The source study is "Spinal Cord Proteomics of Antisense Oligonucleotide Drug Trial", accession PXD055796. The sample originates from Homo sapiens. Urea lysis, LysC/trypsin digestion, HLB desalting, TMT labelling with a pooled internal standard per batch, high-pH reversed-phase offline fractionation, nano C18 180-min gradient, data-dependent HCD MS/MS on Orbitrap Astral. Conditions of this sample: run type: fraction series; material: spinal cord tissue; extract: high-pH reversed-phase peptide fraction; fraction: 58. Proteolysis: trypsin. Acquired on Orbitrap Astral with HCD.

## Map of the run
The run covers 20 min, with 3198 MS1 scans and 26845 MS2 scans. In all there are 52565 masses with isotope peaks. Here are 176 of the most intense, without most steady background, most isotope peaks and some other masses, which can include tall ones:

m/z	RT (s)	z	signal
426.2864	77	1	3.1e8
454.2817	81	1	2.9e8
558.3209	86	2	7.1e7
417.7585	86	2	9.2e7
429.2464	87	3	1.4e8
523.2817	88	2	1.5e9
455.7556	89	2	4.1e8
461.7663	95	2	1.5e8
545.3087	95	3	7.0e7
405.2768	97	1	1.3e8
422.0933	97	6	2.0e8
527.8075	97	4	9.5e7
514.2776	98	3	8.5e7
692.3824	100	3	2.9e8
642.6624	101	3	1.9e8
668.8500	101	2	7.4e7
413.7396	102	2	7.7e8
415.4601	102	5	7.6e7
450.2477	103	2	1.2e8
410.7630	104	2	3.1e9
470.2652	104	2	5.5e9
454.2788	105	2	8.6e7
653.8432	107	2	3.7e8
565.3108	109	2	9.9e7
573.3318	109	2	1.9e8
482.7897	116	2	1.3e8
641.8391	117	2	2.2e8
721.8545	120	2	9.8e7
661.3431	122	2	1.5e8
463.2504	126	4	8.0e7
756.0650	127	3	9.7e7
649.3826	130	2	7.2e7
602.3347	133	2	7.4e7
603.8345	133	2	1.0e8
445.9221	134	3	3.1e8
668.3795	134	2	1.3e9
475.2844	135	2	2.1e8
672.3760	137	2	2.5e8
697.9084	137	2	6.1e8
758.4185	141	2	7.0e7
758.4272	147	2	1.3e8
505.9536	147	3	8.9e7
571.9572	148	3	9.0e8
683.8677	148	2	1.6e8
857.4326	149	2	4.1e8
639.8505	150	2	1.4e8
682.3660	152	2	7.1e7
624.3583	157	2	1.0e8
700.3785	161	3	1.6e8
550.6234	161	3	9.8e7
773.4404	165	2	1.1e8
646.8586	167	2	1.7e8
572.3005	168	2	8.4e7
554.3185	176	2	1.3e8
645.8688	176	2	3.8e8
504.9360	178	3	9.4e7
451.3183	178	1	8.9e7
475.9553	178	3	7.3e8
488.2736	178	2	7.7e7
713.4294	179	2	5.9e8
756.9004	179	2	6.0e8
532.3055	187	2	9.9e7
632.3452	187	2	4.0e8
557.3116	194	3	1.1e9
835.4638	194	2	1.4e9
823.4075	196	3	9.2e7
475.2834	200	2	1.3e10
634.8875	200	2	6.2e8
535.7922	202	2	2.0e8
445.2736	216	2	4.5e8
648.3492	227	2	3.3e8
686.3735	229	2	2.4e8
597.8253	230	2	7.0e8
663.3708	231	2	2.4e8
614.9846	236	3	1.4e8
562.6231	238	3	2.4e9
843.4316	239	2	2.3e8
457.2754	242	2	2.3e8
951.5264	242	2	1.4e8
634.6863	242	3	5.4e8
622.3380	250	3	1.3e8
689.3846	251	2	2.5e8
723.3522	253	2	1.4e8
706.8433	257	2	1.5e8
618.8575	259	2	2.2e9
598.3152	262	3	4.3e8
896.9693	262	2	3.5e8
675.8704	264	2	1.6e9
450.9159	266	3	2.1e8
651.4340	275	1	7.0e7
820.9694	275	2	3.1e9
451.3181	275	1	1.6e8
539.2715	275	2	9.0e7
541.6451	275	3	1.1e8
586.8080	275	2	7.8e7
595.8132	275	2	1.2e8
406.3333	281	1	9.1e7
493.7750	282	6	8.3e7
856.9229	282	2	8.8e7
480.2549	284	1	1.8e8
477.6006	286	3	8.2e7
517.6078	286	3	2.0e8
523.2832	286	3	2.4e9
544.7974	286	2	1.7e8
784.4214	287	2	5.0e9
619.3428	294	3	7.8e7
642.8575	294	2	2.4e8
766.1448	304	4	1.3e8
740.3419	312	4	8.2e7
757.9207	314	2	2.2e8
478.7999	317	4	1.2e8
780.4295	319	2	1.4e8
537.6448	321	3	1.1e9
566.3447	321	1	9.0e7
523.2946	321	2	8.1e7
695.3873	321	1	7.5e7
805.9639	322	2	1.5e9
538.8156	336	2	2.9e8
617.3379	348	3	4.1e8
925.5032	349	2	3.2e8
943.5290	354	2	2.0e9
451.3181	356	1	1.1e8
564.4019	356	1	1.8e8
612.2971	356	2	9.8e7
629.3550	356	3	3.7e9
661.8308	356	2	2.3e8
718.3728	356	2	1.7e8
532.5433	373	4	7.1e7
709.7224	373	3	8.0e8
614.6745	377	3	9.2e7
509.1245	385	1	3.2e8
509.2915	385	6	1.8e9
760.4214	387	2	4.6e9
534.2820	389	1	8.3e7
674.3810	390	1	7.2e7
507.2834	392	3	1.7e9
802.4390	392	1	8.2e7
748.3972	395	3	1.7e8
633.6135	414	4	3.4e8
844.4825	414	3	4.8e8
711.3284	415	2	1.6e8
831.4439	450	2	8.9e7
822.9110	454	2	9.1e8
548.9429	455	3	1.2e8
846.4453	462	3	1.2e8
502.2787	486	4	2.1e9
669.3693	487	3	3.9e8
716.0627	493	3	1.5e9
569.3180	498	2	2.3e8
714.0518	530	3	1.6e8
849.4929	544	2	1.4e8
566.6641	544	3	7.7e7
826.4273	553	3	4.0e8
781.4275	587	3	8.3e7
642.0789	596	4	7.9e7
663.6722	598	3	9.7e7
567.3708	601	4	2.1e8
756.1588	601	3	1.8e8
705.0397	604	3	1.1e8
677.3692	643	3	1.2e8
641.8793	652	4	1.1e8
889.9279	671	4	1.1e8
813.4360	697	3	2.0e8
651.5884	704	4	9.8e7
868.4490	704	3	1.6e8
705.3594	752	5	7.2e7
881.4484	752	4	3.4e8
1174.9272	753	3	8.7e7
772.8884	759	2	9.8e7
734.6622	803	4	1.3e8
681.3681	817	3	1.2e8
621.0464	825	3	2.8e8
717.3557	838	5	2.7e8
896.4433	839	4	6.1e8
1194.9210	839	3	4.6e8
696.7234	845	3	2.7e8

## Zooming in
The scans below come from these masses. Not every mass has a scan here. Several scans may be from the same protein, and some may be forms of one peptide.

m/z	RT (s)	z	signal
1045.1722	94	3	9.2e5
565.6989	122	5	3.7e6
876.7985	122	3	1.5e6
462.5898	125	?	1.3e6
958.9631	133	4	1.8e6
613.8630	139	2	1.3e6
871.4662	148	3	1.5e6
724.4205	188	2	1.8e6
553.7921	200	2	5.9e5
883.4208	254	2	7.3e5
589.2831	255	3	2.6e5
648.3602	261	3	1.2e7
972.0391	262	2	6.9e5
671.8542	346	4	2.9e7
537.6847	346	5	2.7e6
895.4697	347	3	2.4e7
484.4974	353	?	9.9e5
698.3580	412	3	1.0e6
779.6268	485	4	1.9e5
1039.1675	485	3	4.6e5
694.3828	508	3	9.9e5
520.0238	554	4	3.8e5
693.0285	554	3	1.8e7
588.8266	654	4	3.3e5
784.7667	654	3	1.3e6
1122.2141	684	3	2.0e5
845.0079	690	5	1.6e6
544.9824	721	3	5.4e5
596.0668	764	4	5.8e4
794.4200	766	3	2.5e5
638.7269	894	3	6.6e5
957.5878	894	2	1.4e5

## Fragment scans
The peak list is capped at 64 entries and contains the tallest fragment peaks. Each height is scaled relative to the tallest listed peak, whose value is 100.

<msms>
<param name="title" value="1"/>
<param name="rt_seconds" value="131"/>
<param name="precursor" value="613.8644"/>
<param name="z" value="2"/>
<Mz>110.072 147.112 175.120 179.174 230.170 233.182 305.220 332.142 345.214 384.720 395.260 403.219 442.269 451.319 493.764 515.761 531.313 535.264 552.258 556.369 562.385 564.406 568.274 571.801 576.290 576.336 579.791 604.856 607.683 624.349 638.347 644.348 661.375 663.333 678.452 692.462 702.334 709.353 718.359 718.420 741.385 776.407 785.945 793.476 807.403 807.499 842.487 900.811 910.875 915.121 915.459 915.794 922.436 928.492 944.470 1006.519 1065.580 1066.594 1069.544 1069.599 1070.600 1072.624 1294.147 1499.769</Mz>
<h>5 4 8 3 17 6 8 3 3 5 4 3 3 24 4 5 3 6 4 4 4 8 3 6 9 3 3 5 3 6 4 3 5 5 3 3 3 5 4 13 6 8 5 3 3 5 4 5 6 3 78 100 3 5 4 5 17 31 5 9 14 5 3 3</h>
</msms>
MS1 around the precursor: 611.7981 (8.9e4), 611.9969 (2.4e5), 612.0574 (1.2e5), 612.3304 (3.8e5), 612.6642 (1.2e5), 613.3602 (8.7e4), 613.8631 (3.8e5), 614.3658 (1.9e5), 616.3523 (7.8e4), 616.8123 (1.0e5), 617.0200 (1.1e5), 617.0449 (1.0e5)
Annotation: no ion series assigned
Peptide call: none found

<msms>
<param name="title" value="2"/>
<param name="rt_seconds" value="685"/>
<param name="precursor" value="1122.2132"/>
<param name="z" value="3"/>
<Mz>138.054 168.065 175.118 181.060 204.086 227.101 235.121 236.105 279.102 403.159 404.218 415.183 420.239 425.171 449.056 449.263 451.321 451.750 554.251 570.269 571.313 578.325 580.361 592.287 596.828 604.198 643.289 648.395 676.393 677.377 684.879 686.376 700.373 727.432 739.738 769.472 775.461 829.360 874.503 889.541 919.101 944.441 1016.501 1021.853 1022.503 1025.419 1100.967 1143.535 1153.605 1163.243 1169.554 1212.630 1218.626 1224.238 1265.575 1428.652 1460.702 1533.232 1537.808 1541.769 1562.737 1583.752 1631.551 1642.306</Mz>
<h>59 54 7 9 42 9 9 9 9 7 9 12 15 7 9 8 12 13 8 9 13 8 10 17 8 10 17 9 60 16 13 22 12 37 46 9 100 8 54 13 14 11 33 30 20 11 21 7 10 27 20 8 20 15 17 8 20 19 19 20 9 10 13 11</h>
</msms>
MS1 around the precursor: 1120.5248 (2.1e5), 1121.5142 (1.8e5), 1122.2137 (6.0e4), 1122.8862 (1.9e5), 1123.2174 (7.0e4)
Annotation:
mz,ion
451.321,y1
580.361,y2
643.289,int(PESEIS)
648.395,a4
676.393,b4
727.432,y3
775.461,b5
874.503,y4
1583.752,y10
Peptide call: [TMTpro]-GNTVVPESEISNSYEDQSSYFFEK[TMTpro]
Confidence: 90%

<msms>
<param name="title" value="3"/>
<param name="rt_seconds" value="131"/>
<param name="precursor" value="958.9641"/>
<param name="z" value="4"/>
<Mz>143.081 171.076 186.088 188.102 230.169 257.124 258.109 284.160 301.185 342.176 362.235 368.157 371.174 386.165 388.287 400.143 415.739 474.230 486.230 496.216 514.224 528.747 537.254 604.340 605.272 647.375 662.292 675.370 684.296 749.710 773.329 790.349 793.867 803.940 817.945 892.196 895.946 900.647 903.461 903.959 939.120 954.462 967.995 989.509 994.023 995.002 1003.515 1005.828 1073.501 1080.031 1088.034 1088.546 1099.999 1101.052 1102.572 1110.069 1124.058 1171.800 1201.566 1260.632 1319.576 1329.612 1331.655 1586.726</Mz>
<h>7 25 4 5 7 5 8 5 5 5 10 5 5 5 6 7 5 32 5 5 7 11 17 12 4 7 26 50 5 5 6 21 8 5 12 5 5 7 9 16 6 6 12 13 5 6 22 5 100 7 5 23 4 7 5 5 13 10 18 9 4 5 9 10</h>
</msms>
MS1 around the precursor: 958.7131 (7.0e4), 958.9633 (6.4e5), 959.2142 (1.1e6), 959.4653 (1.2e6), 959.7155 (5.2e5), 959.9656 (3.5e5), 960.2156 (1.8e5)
Annotation:
mz,ion
143.081,int(P[Oxidation]G-CO)
171.076,int(P[Oxidation]G)
186.088,int(AN)
257.124,int(QGA)
258.109,int(P[Oxidation]GS)
284.160,int(P[Oxidation]GL)
362.235,b1
386.165,int(P[Oxidation]GSQ)
400.143,int(P[Oxidation]GND)
474.230,y4
514.224,int(P[Oxidation]GSQGA)
528.747,y10-NH3 2+
537.254,y10 2+
604.340,b4
605.272,y5
647.375,a5
662.292,y6
675.370,b5
773.329,y7-NH3
790.349,y7
793.867,y16 2+
817.945,b12 2+
903.959,b14 2+
954.462,precursor-H2O 4+
967.995,b16 2+
995.002,b17-NH3 2+
1003.515,b17 2+
1073.501,y10
1080.031,b19-NH3 2+
1088.546,b19 2+
1099.999,y24 2+
1124.058,b20 2+
1201.566,y12
1329.612,y13
1586.726,y16
Peptide call: [TMTpro]-GANGAP[Oxidation]GNDGAK[TMTpro]GDAGAP[Oxidation]GAP[Oxidation]GSQGAP[Oxidation]GLQGMP[Oxidation]GER
Confidence: 35%

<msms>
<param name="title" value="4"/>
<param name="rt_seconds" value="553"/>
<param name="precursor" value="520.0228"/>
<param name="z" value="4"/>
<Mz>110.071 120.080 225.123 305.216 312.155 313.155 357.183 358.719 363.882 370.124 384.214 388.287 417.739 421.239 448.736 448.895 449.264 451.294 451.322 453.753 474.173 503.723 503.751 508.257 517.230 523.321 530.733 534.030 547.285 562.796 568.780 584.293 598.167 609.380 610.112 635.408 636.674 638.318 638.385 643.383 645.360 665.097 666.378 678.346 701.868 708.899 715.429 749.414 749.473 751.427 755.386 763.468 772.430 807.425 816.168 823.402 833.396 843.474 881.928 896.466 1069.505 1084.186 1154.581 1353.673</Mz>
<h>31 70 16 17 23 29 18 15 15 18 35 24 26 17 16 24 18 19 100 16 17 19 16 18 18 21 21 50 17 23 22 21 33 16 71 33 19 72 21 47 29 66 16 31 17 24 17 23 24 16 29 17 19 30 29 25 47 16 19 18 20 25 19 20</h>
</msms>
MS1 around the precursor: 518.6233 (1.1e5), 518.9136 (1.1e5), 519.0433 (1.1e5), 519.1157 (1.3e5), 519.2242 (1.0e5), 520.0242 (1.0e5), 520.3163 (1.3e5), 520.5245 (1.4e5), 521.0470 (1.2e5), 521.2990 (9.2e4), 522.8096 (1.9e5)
Annotation:
mz,ion
120.080,immonium F
305.216,intact tag
451.322,y1
453.753,y5-NH3 2+
638.385,a3
666.378,b3
749.414,b4-H2O
896.466,b5
Peptide call: [TMTpro]-VDFTEEEINNMK[TMTpro]
Confidence: 90%

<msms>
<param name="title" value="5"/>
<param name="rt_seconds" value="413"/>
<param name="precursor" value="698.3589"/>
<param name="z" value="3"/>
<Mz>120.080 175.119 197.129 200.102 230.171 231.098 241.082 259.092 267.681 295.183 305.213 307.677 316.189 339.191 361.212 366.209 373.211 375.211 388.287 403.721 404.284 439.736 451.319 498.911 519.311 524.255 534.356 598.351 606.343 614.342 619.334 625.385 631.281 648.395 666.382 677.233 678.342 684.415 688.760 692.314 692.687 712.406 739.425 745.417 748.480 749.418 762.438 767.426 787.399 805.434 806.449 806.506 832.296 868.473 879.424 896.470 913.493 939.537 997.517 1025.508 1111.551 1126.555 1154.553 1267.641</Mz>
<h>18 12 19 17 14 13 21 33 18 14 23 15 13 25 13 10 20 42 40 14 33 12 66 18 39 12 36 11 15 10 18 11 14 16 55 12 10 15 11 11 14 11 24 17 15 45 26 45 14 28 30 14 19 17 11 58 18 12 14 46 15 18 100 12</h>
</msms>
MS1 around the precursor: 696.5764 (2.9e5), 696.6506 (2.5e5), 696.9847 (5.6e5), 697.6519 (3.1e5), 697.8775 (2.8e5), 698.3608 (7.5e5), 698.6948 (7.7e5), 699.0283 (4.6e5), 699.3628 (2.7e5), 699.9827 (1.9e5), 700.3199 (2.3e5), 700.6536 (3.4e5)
Against scan 4, this peptide measures about 15.99 Da heavier. The peaks in common include scan 4's b3, b5 and y1.
Annotation:
mz,ion
120.080,immonium F
305.213,intact tag
404.284,b1
451.319,y1
519.311,b2
534.356,y2-CH4SO
598.351,y2
666.382,b3
692.687,precursor-NH3 3+
712.406,y3
749.418,b4-H2O
767.426,b4
868.473,a5
896.470,b5
939.537,y5
997.517,a6
1025.508,b6
1126.555,a7
1154.553,b7
1267.641,b8
Peptide call: [TMTpro]-VDFTEEEINNM[Oxidation]K[TMTpro]
Confidence: 99%

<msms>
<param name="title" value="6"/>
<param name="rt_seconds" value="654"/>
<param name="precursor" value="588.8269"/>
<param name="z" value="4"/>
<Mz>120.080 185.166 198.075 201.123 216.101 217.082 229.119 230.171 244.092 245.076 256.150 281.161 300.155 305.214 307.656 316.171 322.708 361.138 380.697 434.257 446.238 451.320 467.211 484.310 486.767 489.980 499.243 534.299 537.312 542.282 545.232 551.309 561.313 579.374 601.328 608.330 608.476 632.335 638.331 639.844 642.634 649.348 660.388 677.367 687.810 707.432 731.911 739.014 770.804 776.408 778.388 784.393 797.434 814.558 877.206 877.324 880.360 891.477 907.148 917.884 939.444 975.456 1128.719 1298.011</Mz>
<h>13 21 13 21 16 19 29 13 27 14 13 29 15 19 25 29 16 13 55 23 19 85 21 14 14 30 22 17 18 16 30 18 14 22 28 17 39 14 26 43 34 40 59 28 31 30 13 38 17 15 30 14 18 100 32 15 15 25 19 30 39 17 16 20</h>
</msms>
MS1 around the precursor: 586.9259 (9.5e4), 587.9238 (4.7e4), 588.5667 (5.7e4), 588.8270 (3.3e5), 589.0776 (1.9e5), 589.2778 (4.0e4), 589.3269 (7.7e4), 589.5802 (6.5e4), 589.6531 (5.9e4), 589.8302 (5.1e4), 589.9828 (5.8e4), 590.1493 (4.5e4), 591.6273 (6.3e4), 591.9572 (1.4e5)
Annotation:
mz,ion
305.214,intact tag
434.257,b1
451.320,y1
579.374,y2
649.348,b3
707.432,y3
778.388,b4
891.477,b5
Peptide call: [TMTpro]-EQSELVDLAENIQQK[TMTpro]
Confidence: 99%

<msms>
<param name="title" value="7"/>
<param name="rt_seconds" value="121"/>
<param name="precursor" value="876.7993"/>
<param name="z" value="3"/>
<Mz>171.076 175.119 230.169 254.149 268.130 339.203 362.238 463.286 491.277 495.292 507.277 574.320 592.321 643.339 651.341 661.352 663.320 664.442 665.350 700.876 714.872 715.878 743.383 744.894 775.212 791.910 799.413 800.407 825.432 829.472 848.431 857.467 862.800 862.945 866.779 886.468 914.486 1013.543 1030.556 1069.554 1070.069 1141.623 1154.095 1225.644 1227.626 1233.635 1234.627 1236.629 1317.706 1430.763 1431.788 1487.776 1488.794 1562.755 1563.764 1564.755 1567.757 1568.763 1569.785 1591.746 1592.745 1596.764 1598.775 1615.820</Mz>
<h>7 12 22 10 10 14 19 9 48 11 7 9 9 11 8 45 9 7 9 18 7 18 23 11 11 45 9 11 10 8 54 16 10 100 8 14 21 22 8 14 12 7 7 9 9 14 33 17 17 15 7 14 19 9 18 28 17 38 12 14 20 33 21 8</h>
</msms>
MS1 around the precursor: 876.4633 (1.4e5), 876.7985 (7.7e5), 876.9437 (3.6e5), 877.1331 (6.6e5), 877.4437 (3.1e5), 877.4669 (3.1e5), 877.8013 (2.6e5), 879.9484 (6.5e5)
Annotation:
mz,ion
175.119,y1
254.149,int(GPV)
268.130,int(P[Oxidation]GP)
362.238,b1
463.286,a2
491.277,b2
574.320,y8 2+
643.339,b4-H2O
661.352,b4
664.442,y3
715.878,y11 2+
799.413,y13-H2O 2+
829.472,a6
857.467,b6
886.468,y15 2+
914.486,b7
1013.543,b8
1069.554,y19 2+
1141.623,b9
1227.626,b20 2+
1317.706,y10
1430.763,y11
1487.776,y12
1615.820,y13
Peptide call: [TMTpro]-GEP[Oxidation]GPVGVQGP[Oxidation]P[Oxidation]GPAGEEGK[TMTpro]R
Confidence: 70%

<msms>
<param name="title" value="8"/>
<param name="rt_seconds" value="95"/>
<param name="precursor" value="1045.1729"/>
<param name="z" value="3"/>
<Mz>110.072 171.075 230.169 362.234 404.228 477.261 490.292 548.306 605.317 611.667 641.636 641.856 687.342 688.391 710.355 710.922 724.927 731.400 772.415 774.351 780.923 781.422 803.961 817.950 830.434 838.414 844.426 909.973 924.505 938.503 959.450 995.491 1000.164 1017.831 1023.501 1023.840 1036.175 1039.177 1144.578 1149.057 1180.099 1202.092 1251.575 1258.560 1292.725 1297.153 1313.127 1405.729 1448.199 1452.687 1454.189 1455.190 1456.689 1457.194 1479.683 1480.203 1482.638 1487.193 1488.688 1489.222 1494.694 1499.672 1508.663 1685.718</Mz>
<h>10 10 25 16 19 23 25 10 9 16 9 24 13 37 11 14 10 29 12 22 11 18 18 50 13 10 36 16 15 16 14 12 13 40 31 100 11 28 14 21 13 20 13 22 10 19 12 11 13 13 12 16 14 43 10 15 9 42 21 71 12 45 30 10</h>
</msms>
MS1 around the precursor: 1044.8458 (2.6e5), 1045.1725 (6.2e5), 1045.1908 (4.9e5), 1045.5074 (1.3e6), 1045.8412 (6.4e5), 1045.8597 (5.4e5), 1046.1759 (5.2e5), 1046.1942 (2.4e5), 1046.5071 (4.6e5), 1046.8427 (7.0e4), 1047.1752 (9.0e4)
Annotation:
mz,ion
362.234,b1
477.261,b2
605.317,b4
688.391,b9 2+
710.355,y7-CH4SO
772.415,b11-H2O 2+
774.351,y7
781.422,b11 2+
830.434,b7
838.414,y9-CH4SO
909.973,b14 2+
1023.840,precursor-CH4SO 3+
1039.177,precursor-H2O 3+
1480.203,b26 2+
1508.663,y16-CH4SO
Peptide call: [TMTpro]-GDAGPAGP[Oxidation]K[TMTpro]GEP[Oxidation]GSP[Oxidation]GENGAP[Oxidation]GQM[Oxidation]GPR
Confidence: 30%

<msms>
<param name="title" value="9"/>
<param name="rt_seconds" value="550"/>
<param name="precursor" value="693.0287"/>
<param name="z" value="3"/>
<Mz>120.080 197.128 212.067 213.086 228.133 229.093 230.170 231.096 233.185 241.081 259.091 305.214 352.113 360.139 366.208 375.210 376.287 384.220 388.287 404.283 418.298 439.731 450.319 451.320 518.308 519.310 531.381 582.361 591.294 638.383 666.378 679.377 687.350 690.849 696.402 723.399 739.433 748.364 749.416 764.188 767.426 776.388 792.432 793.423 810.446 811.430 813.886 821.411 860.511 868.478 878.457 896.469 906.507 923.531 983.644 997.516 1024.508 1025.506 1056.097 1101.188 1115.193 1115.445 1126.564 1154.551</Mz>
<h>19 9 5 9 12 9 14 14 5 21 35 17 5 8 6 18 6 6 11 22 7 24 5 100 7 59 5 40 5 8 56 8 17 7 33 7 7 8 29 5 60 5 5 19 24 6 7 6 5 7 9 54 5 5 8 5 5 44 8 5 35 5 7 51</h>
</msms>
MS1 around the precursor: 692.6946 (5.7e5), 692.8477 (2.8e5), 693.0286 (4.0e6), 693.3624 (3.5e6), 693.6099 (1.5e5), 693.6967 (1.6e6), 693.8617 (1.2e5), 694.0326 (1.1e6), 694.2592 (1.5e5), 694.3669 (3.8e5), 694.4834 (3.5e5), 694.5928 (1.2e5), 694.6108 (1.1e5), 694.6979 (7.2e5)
The same neutral mass as scan 4, at another charge and at about the same time. Shared peaks include scan 4's b3, b5 and y1.
Annotation:
mz,ion
120.080,immonium F
213.086,int(TE-H2O)
228.133,int(IN)
229.093,int(NN)
231.096,int(TE)
241.081,int(EE-H2O)
259.091,int(EE)
305.214,intact tag
360.139,int(TEE)
376.287,a1
404.283,b1
451.320,y1
519.310,b2
582.361,y2
638.383,a3
666.378,b3
679.377,y3-NH3
687.350,precursor-NH3 3+
696.402,y3
739.433,a4
749.416,b4-H2O
767.426,b4
792.432,y4-H2O
793.423,y4-NH3
810.446,y4
868.478,a5
878.457,b5-H2O
896.469,b5
906.507,y5-NH3
923.531,y5
997.516,a6
1025.506,b6
1126.564,a7
1154.551,b7
Peptide call: [TMTpro]-VDFTEEEINNMK[TMTpro]
Confidence: 99%

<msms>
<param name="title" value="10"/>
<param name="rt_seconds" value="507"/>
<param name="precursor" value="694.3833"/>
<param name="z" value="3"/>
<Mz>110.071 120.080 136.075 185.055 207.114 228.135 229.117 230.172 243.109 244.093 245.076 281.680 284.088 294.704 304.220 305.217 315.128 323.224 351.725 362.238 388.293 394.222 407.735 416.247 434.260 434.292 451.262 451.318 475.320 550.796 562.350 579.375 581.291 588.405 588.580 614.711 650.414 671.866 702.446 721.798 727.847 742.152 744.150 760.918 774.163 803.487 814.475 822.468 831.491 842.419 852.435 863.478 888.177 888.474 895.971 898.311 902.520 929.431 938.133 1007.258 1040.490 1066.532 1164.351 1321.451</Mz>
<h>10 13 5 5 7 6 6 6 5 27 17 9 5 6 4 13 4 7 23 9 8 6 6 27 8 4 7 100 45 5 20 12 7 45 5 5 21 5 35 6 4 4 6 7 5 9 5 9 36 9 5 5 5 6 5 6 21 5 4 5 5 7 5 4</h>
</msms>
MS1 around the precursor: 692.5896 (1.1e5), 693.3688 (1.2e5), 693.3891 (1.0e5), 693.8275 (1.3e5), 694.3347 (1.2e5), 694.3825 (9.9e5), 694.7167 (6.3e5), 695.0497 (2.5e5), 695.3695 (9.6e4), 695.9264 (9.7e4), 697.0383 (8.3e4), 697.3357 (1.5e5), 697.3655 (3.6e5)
Annotation:
mz,ion
228.135,int(IN)
229.117,int(LD)
244.093,int(NE)
245.076,int(DE)
281.680,y2-NH3 2+
305.217,intact tag
315.128,int(NEA)
362.238,b1
434.292,y1-NH3
451.318,y1
475.320,b2
562.350,y2-NH3
579.375,y2
588.405,b3
650.414,y3
702.446,b4
814.475,b5-NH3
822.468,y5
831.491,b5
902.520,b6
1066.532,y7
Peptide call: [TMTpro]-GLINEALDEGDAQK[TMTpro]
Confidence: 99%

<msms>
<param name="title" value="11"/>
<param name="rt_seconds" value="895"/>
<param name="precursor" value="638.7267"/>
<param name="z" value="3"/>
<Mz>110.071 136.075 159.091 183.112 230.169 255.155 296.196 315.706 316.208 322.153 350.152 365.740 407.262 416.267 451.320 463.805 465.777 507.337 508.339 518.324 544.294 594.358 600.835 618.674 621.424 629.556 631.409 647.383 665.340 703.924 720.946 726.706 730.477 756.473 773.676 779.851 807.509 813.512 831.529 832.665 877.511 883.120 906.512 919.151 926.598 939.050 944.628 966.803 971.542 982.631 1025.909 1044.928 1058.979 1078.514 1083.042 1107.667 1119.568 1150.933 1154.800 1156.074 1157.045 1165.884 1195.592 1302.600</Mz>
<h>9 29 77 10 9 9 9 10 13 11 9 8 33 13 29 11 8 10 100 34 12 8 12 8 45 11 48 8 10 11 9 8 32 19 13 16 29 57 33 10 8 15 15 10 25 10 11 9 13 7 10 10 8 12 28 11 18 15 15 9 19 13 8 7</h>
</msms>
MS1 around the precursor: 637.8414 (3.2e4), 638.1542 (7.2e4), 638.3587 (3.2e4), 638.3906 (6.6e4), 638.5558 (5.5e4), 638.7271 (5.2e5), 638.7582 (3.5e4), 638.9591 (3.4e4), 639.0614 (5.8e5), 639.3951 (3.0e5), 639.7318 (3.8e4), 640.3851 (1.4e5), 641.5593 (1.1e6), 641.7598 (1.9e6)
Annotation:
mz,ion
136.075,immonium Y
159.091,immonium W
322.153,int(YW-CO)
350.152,int(YW)
451.320,y1
508.339,y2
518.324,b2
621.424,y3
631.409,b3
730.477,b4
807.509,y4
813.512,b5-H2O
831.529,b5
926.598,b6-H2O
1107.667,b7
Peptide call: [TMTpro]-NVLVTIYWLGK[TMTpro]
Confidence: 99%

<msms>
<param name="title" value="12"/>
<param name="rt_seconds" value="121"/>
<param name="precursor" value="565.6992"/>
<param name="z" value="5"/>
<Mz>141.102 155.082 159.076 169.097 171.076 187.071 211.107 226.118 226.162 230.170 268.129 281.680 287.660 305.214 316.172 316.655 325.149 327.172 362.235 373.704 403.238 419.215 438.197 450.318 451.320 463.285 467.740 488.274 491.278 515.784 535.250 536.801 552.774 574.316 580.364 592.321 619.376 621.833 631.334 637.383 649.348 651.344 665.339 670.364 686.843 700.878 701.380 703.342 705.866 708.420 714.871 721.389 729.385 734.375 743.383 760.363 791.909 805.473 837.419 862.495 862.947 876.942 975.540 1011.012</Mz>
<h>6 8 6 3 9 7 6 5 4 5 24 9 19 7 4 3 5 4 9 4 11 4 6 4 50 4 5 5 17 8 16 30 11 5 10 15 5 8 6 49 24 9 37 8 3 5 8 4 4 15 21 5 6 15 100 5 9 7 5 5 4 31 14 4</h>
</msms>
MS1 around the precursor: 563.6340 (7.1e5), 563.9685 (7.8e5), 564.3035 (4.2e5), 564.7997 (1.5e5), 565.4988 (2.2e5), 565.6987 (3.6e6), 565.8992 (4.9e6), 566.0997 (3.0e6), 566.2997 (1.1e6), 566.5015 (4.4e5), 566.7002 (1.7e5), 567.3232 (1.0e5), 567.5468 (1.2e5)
Annotation:
mz,ion
141.102,int(PA-CO)
155.082,int(GP)
159.076,int(TG)
169.097,int(PA)
171.076,int(P[Oxidation]G)
187.071,int(GE)
211.107,int(PP[Oxidation])
226.118,int(GPA)
226.162,y1 2+
268.129,int(GPP[Oxidation])
281.680,y2-H2O 2+
305.214,intact tag
325.149,int(GPP[Oxidation]G)
362.235,b1
403.238,y5 2+
438.197,int(P[Oxidation]GPP[Oxidation]G)
451.320,y1
463.285,a2
488.274,y7 2+
491.278,b2
515.784,b8 2+
535.250,int(PP[Oxidation]GPP[Oxidation]G)
536.801,y8 2+
574.316,b3-H2O
580.364,y2
592.321,b3
619.376,y3-H2O
621.833,y10 2+
631.334,b4-H2O
637.383,y3
649.348,b4
665.339,b11 2+
670.364,y11 2+
705.866,b12-H2O 2+
708.420,y4
714.871,b12 2+
734.375,b13-H2O 2+
743.383,b13 2+
791.909,b14 2+
805.473,y5
862.495,y6
876.942,b16 2+
975.540,y7
Peptide call: [TMTpro]-GETGPAGRP[Oxidation]GEVGPP[Oxidation]GPP[Oxidation]GPAGEK[TMTpro]
Confidence: 70%

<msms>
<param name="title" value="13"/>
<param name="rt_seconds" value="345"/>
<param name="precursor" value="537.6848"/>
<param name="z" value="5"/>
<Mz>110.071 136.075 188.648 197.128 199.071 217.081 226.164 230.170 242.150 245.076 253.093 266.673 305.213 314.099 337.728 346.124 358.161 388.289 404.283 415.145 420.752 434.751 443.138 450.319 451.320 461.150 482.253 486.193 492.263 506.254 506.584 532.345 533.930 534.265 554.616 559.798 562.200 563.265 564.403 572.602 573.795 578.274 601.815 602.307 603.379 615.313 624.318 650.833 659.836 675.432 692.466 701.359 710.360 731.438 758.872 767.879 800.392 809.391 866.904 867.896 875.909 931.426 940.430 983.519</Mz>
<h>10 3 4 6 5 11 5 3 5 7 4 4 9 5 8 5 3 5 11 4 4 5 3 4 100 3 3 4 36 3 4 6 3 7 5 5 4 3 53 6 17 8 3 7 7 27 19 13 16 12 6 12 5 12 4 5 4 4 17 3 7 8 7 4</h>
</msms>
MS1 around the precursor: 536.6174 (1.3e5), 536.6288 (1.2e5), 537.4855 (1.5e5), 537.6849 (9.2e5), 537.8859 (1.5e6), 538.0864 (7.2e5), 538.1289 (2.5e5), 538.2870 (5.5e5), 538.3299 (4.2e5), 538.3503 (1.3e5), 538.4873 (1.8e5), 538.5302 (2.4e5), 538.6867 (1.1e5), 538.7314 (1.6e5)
Annotation:
mz,ion
110.071,immonium H
136.075,immonium Y
199.071,int(TD-H2O)
217.081,int(TD)
226.164,y1 2+
242.150,int(LQ)
245.076,int(DE)
253.093,int(HD)
305.213,intact tag
346.124,int(TDE)
358.161,int(DEL)
404.283,b1
434.751,b5 2+
451.320,y1
461.150,int(DTDE)
492.263,b6 2+
532.345,b2
564.403,y2
573.795,b7 2+
603.379,b3
615.313,b8-H2O 2+
624.318,b8 2+
650.833,b9-H2O 2+
659.836,b9 2+
675.432,y3-NH3
692.466,y3
701.359,b10-H2O 2+
710.360,b10 2+
731.438,b4
758.872,b11-H2O 2+
767.879,b11 2+
809.391,b12-H2O 2+
866.904,b13-H2O 2+
875.909,b13 2+
931.426,b14-H2O 2+
940.430,b14 2+
983.519,b6
Peptide call: [TMTpro]-VQAQHDYTATDTDELQLK[TMTpro]
Confidence: 99%

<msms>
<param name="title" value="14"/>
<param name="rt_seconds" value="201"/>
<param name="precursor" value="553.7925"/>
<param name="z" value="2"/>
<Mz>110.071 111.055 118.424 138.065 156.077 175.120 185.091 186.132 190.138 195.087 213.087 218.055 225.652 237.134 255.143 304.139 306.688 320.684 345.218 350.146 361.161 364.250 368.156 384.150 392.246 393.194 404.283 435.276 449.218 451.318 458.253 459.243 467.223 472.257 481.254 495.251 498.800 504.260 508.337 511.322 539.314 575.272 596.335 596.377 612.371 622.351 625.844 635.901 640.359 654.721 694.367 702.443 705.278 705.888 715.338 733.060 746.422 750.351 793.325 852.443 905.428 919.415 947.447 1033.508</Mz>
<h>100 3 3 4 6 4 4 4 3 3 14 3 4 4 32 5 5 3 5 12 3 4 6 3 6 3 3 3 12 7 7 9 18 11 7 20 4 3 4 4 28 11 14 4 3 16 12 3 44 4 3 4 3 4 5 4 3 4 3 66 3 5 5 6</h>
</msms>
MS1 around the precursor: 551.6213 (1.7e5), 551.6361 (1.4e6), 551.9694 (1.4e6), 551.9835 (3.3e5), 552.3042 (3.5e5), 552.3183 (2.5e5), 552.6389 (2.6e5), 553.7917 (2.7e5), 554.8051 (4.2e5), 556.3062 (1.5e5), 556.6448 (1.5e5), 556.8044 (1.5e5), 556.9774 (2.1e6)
Annotation:
mz,ion
110.071,immonium H
185.091,int(PD-CO)
213.087,int(PD)
237.134,y2-H2O
255.143,y2
350.146,int(PDH)
364.250,a1
392.246,b1
449.218,y4-H2O
467.223,y4
495.251,b6 2+
511.322,a2
539.314,b2
612.371,a3
622.351,b3-H2O
640.359,b3
715.338,y6
852.443,b5
Peptide call: [TMTpro]-SFTPDHV
Confidence: 90%

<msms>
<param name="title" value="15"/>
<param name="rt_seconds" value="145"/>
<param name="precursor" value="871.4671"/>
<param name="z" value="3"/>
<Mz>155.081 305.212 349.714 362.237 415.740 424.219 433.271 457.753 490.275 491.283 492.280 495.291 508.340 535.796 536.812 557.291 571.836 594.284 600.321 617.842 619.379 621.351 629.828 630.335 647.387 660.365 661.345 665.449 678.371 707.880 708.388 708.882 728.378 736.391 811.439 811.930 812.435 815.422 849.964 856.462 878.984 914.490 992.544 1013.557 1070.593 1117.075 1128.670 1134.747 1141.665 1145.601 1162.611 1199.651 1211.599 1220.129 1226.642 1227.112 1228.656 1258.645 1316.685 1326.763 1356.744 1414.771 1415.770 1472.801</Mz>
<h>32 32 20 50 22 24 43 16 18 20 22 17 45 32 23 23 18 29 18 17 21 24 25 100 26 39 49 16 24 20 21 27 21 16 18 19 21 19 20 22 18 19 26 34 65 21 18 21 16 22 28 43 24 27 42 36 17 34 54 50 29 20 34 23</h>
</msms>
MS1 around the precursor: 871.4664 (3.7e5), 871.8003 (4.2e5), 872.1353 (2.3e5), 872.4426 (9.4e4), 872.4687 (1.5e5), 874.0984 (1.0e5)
Annotation:
mz,ion
305.212,intact tag
362.237,b1
490.275,y6 2+
491.283,b2
661.345,b4
707.880,y11 2+
708.388,y11 2+ iso1
736.391,y12 2+
849.964,y14 2+
914.490,b7
1013.557,b8
1117.075,y20-H2O 2+
1414.771,y11
Peptide call: [TMTpro]-GEP[Oxidation]GPVGVQGPP[Oxidation]GPAGEEGK[TMTpro]R
Confidence: 35%

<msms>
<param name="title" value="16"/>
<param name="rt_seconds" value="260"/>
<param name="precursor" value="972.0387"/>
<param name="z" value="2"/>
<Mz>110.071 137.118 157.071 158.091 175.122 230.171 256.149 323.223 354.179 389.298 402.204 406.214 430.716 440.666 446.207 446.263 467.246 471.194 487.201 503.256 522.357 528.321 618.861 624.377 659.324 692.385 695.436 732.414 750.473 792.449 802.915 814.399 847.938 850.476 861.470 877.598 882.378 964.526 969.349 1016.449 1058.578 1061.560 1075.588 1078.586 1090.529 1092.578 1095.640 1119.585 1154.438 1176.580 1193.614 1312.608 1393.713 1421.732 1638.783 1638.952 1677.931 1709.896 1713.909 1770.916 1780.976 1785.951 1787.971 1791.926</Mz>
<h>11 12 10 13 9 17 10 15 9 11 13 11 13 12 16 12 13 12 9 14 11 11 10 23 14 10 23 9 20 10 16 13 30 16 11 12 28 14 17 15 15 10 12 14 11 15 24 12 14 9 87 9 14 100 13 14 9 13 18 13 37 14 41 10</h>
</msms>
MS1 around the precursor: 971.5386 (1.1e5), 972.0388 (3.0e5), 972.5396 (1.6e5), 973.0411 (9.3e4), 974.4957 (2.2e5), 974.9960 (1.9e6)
Annotation:
mz,ion
522.357,y2
624.377,b2
750.473,y4
850.476,b4
1061.560,b6-NH3
1075.588,y7-H2O
1078.586,b6
1176.580,b7-NH3
1193.614,b7
1421.732,b9
Peptide call: [TMTpro]-YRPEEVDIDAK[TMTpro]
Confidence: 95%

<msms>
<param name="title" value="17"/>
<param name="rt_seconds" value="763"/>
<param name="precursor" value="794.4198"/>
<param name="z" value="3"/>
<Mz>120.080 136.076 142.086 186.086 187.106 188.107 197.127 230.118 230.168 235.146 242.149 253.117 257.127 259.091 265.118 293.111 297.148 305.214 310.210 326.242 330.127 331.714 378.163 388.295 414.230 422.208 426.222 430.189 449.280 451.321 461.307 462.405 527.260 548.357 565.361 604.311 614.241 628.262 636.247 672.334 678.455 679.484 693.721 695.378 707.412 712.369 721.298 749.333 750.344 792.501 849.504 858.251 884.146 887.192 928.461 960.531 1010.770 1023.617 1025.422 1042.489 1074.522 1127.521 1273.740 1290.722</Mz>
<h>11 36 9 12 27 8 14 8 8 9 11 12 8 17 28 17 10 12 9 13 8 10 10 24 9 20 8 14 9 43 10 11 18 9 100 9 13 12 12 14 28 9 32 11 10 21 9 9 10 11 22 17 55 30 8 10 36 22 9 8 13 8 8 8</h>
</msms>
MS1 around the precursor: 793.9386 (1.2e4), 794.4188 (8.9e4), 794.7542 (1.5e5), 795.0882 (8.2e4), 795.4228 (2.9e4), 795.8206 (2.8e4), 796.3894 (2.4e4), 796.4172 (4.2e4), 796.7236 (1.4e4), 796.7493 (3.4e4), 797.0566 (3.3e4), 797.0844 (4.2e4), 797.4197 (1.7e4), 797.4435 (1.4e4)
Annotation:
mz,ion
136.076,immonium Y
187.106,a2
305.214,intact tag
378.163,b3
414.230,int(LTQA)
430.189,int(TQAE)
451.321,y1
565.361,y2
636.247,b5
678.455,y3
749.333,b6
792.501,y4
849.504,y5
960.531,y6-NH3
1290.722,y9
Peptide call: DVYEELLTQAEIQGNINK[TMTpro]
Confidence: 99%

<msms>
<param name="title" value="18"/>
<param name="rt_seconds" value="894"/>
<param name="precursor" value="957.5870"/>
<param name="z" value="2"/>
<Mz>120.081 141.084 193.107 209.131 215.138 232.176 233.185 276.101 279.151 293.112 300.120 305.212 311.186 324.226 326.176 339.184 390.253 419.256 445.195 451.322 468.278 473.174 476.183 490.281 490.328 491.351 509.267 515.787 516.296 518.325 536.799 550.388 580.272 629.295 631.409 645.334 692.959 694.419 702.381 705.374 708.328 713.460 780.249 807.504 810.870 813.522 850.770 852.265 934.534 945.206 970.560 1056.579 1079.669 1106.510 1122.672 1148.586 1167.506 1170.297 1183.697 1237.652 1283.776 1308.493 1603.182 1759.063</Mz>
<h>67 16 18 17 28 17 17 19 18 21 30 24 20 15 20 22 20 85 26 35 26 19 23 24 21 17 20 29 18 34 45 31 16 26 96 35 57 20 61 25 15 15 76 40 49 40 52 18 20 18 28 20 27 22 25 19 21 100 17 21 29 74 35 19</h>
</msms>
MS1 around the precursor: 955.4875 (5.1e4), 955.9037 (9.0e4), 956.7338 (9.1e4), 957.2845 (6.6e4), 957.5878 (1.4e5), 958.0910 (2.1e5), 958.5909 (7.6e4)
Same neutral mass as scan 11, in a different charge state and at about the same time. Shared peaks include scan 11's b2, b3, y1 and y4.
Annotation:
mz,ion
305.212,intact tag
419.256,b1
451.322,y1
490.328,a2
518.325,b2
631.409,b3
713.460,b4-NH3
807.504,y4
813.522,b5-H2O
970.560,y5
1283.776,y8
Peptide call: [TMTpro]-NVLVTIYWLGK[TMTpro]
Confidence: 98%

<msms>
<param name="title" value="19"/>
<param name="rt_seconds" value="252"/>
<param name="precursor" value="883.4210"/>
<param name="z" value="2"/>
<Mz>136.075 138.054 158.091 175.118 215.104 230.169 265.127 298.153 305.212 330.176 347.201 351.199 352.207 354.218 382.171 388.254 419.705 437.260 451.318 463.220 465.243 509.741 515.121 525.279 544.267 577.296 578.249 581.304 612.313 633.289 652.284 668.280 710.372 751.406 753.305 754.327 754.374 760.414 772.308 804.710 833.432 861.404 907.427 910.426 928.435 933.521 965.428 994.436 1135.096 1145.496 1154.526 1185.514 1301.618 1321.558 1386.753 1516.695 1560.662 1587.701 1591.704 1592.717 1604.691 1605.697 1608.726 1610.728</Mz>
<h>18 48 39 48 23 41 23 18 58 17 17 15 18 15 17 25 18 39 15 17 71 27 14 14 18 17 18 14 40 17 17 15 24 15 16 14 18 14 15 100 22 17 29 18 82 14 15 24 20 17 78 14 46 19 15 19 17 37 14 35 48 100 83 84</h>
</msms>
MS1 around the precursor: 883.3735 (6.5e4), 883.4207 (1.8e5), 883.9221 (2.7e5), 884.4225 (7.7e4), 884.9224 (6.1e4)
Annotation:
mz,ion
136.075,immonium Y
158.091,y1-NH3
175.118,y1
305.212,intact tag
330.176,y3-NH3
347.201,y3
465.243,b1
577.296,y5
612.313,b2
907.427,b5-H2O
910.426,y8-H2O
928.435,y8
1154.526,y10
1301.618,y11
1591.704,b11
Peptide call: [TMTpro]-C[Carbamidomethyl]FPESYTTEATR
Confidence: 99%

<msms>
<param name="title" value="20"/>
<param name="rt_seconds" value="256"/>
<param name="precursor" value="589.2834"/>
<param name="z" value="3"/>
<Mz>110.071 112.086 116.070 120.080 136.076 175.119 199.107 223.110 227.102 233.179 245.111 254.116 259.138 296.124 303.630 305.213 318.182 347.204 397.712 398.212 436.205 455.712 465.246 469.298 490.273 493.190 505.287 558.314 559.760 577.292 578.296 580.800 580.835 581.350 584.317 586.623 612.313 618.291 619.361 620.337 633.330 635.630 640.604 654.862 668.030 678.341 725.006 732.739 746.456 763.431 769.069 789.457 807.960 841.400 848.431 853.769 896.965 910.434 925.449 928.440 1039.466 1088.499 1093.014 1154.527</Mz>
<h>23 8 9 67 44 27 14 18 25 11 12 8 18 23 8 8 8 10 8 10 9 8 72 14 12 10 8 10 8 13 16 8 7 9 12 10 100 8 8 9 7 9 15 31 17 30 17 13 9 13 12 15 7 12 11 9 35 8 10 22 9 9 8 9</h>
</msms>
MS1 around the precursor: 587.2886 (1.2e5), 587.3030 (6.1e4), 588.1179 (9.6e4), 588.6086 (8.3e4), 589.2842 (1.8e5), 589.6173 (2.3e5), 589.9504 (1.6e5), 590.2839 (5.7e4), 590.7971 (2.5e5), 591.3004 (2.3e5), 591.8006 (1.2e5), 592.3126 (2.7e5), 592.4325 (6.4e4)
Same neutral mass as scan 19, in a different charge state and at about the same time. Recurring here: that scan's b1, b2, y1, y3, y5, y8 and y10.
Annotation:
mz,ion
112.086,immonium R-NH3
120.080,immonium F
136.076,immonium Y
175.119,y1
199.107,int(PE-CO)
227.102,int(PE)
259.138,y2-NH3
305.213,intact tag
347.204,y3
455.712,y8-H2O 2+
465.246,b1
577.292,y5
584.317,a2
612.313,b2
678.341,y6
841.400,y7
910.434,y8-H2O
925.449,b5
928.440,y8
1039.466,y9-H2O
1088.499,b6
1154.527,y10
Peptide call: [TMTpro]-C[Carbamidomethyl]FPESYTTEATR
Confidence: 99%

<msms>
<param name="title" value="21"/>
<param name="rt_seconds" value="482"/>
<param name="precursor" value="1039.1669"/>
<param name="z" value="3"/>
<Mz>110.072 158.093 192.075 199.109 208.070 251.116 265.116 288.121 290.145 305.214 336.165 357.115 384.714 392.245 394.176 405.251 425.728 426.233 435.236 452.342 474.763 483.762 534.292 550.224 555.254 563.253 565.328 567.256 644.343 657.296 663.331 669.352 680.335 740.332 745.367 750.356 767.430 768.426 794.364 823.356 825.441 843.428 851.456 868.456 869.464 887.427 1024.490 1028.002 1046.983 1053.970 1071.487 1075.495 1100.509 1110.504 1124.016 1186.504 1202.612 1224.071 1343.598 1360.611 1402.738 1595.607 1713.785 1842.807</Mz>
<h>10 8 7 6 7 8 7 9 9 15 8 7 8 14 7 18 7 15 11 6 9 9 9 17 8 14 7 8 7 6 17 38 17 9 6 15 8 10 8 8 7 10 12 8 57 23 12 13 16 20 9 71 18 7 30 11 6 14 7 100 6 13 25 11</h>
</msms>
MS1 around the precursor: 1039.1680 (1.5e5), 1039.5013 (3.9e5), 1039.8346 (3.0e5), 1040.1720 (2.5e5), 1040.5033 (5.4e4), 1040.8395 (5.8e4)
Annotation:
mz,ion
110.072,immonium H
158.093,y1-NH3
199.109,int(TP)
290.145,y2
305.214,intact tag
392.245,b1
405.251,int(PPPI)
534.292,int(PPPIE)
550.224,y4-NH3
567.256,y4
663.331,int(PPPIEE)
669.352,b3
680.335,y5
740.332,y11-H2O 2+
768.426,b4
851.456,b5-H2O
869.464,b5
1075.495,y17 2+
1100.509,y8
1124.016,y18 2+
1224.071,y20 2+
1343.598,y10-NH3
1360.611,y10
1402.738,b10
1842.807,y14
Peptide call: [TMTpro]-SYNVTPPPIEESHPYYQEIYNDR
Confidence: 99%

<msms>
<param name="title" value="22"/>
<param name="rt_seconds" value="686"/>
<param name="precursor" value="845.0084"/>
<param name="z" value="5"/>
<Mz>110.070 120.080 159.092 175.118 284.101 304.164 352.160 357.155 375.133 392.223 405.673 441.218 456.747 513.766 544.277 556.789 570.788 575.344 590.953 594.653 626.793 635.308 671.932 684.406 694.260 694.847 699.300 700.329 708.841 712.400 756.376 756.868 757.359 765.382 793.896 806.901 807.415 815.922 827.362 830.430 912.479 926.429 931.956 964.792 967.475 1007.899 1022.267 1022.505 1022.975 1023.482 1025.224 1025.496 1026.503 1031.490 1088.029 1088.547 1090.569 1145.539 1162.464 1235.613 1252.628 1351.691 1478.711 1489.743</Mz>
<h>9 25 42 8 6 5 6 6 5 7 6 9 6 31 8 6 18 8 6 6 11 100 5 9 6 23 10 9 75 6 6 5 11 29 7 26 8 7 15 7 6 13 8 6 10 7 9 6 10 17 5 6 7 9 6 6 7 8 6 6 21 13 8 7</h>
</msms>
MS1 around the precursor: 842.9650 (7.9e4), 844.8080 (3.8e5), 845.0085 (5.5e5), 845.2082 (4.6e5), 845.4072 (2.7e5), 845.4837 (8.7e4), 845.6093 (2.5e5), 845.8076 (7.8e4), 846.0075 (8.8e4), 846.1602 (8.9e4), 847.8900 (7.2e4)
Annotation:
mz,ion
110.070,immonium H
120.080,immonium F
159.092,immonium W
175.118,y1
304.164,y2
352.160,int(VDH)
375.133,int(C[Carbamidomethyl]VD)
392.223,b5 2+
405.673,y6-NH3 2+
441.218,y3
456.747,b6 2+
513.766,b7 2+
570.788,b8 2+
575.344,b3
626.793,b9-NH3 2+
635.308,b9 2+
684.406,a4
699.300,y5
700.329,b10-NH3 2+
708.841,b10 2+
712.400,b4
756.376,b11-H2O 2+
756.868,b11-NH3 2+
765.382,b11 2+
806.901,b12-H2O 2+
827.362,y6
912.479,b6
926.429,y7
1022.975,y17-NH3 2+
1023.482,b15 2+
1025.496,y8
1026.503,y8 iso1
1031.490,y17 2+
1088.029,y18 2+
1145.539,y19 2+
1252.628,y10
1351.691,y11
Peptide call: [TMTpro]-AQAHAENNEFITWNDIQAC[Carbamidomethyl]VDHVNLVVQEEHER with an M+1 precursor
Confidence: 99%

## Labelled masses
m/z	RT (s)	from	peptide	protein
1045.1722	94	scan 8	[TMTpro]-GDAGPAGP[Oxidation]K[TMTpro]GEP[Oxidation]GSP[Oxidation]GENGAP[Oxidation]GQM[Oxidation]GPR (only a guess)	COL1A1, if the peptide is right
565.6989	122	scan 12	[TMTpro]-GETGPAGRP[Oxidation]GEVGPP[Oxidation]GPP[Oxidation]GPAGEK[TMTpro] (uncertain)	COL1A1, if the peptide is right
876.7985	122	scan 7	[TMTpro]-GEP[Oxidation]GPVGVQGP[Oxidation]P[Oxidation]GPAGEEGK[TMTpro]R (uncertain)	COL1A1, if the peptide is right
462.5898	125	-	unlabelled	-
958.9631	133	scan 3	[TMTpro]-GANGAP[Oxidation]GNDGAK[TMTpro]GDAGAP[Oxidation]GAP[Oxidation]GSQGAP[Oxidation]GLQGMP[Oxidation]GER (only a guess)	COL1A1, if the peptide is right
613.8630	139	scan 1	unlabelled	-
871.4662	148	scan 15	[TMTpro]-GEP[Oxidation]GPVGVQGPP[Oxidation]GPAGEEGK[TMTpro]R (only a guess)	COL1A1, if the peptide is right
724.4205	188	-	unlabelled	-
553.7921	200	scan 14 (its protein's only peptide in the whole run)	[TMTpro]-SFTPDHV	CAVIN1 (rests on one peptide)
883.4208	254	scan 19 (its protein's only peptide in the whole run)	[TMTpro]-C[Carbamidomethyl]FPESYTTEATR	BLMH (rests on one peptide)
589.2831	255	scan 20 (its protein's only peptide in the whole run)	[TMTpro]-C[Carbamidomethyl]FPESYTTEATR	BLMH (rests on one peptide)
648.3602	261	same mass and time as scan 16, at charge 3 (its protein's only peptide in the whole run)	[TMTpro]-YRPEEVDIDAK[TMTpro]	PLEKHA5 (rests on one peptide)
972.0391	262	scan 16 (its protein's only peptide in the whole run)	[TMTpro]-YRPEEVDIDAK[TMTpro]	PLEKHA5 (rests on one peptide)
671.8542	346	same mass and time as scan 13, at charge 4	[TMTpro]-VQAQHDYTATDTDELQLK[TMTpro]	BIN1
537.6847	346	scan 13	[TMTpro]-VQAQHDYTATDTDELQLK[TMTpro]	BIN1
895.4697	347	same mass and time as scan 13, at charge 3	[TMTpro]-VQAQHDYTATDTDELQLK[TMTpro]	BIN1
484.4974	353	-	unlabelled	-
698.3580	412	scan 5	[TMTpro]-VDFTEEEINNM[Oxidation]K[TMTpro]	IQGAP1
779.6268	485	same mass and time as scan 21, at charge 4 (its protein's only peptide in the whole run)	[TMTpro]-SYNVTPPPIEESHPYYQEIYNDR	BPGM (rests on one peptide)
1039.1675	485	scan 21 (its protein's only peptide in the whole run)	[TMTpro]-SYNVTPPPIEESHPYYQEIYNDR	BPGM (rests on one peptide)
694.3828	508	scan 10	[TMTpro]-GLINEALDEGDAQK[TMTpro]	IQGAP1
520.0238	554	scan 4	[TMTpro]-VDFTEEEINNMK[TMTpro]	IQGAP1
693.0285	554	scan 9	[TMTpro]-VDFTEEEINNMK[TMTpro]	IQGAP1
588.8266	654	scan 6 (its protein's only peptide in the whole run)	[TMTpro]-EQSELVDLAENIQQK[TMTpro]	COG3 (rests on one peptide)
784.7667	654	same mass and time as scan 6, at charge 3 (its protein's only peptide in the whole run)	[TMTpro]-EQSELVDLAENIQQK[TMTpro]	COG3 (rests on one peptide)
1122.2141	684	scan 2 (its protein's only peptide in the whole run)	[TMTpro]-GNTVVPESEISNSYEDQSSYFFEK[TMTpro]	DOP1B (rests on one peptide)
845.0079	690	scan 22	[TMTpro]-AQAHAENNEFITWNDIQAC[Carbamidomethyl]VDHVNLVVQEEHER with an M+1 precursor	IQGAP1
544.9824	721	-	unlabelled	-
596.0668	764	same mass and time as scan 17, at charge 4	DVYEELLTQAEIQGNINK[TMTpro]	IQGAP1
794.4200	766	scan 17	DVYEELLTQAEIQGNINK[TMTpro]	IQGAP1
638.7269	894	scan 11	[TMTpro]-NVLVTIYWLGK[TMTpro]	LIMCH1
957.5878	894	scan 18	[TMTpro]-NVLVTIYWLGK[TMTpro]	LIMCH1

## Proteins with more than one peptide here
- Scans 4, 5, 9, 10, 17 and 22: 4 peptides of Ras GTPase-activating-like protein IQGAP1 (IQGAP1, P46940). These scans cover residues 175-186, 285-302, 506-538 and 543-556 of its 1657 residues.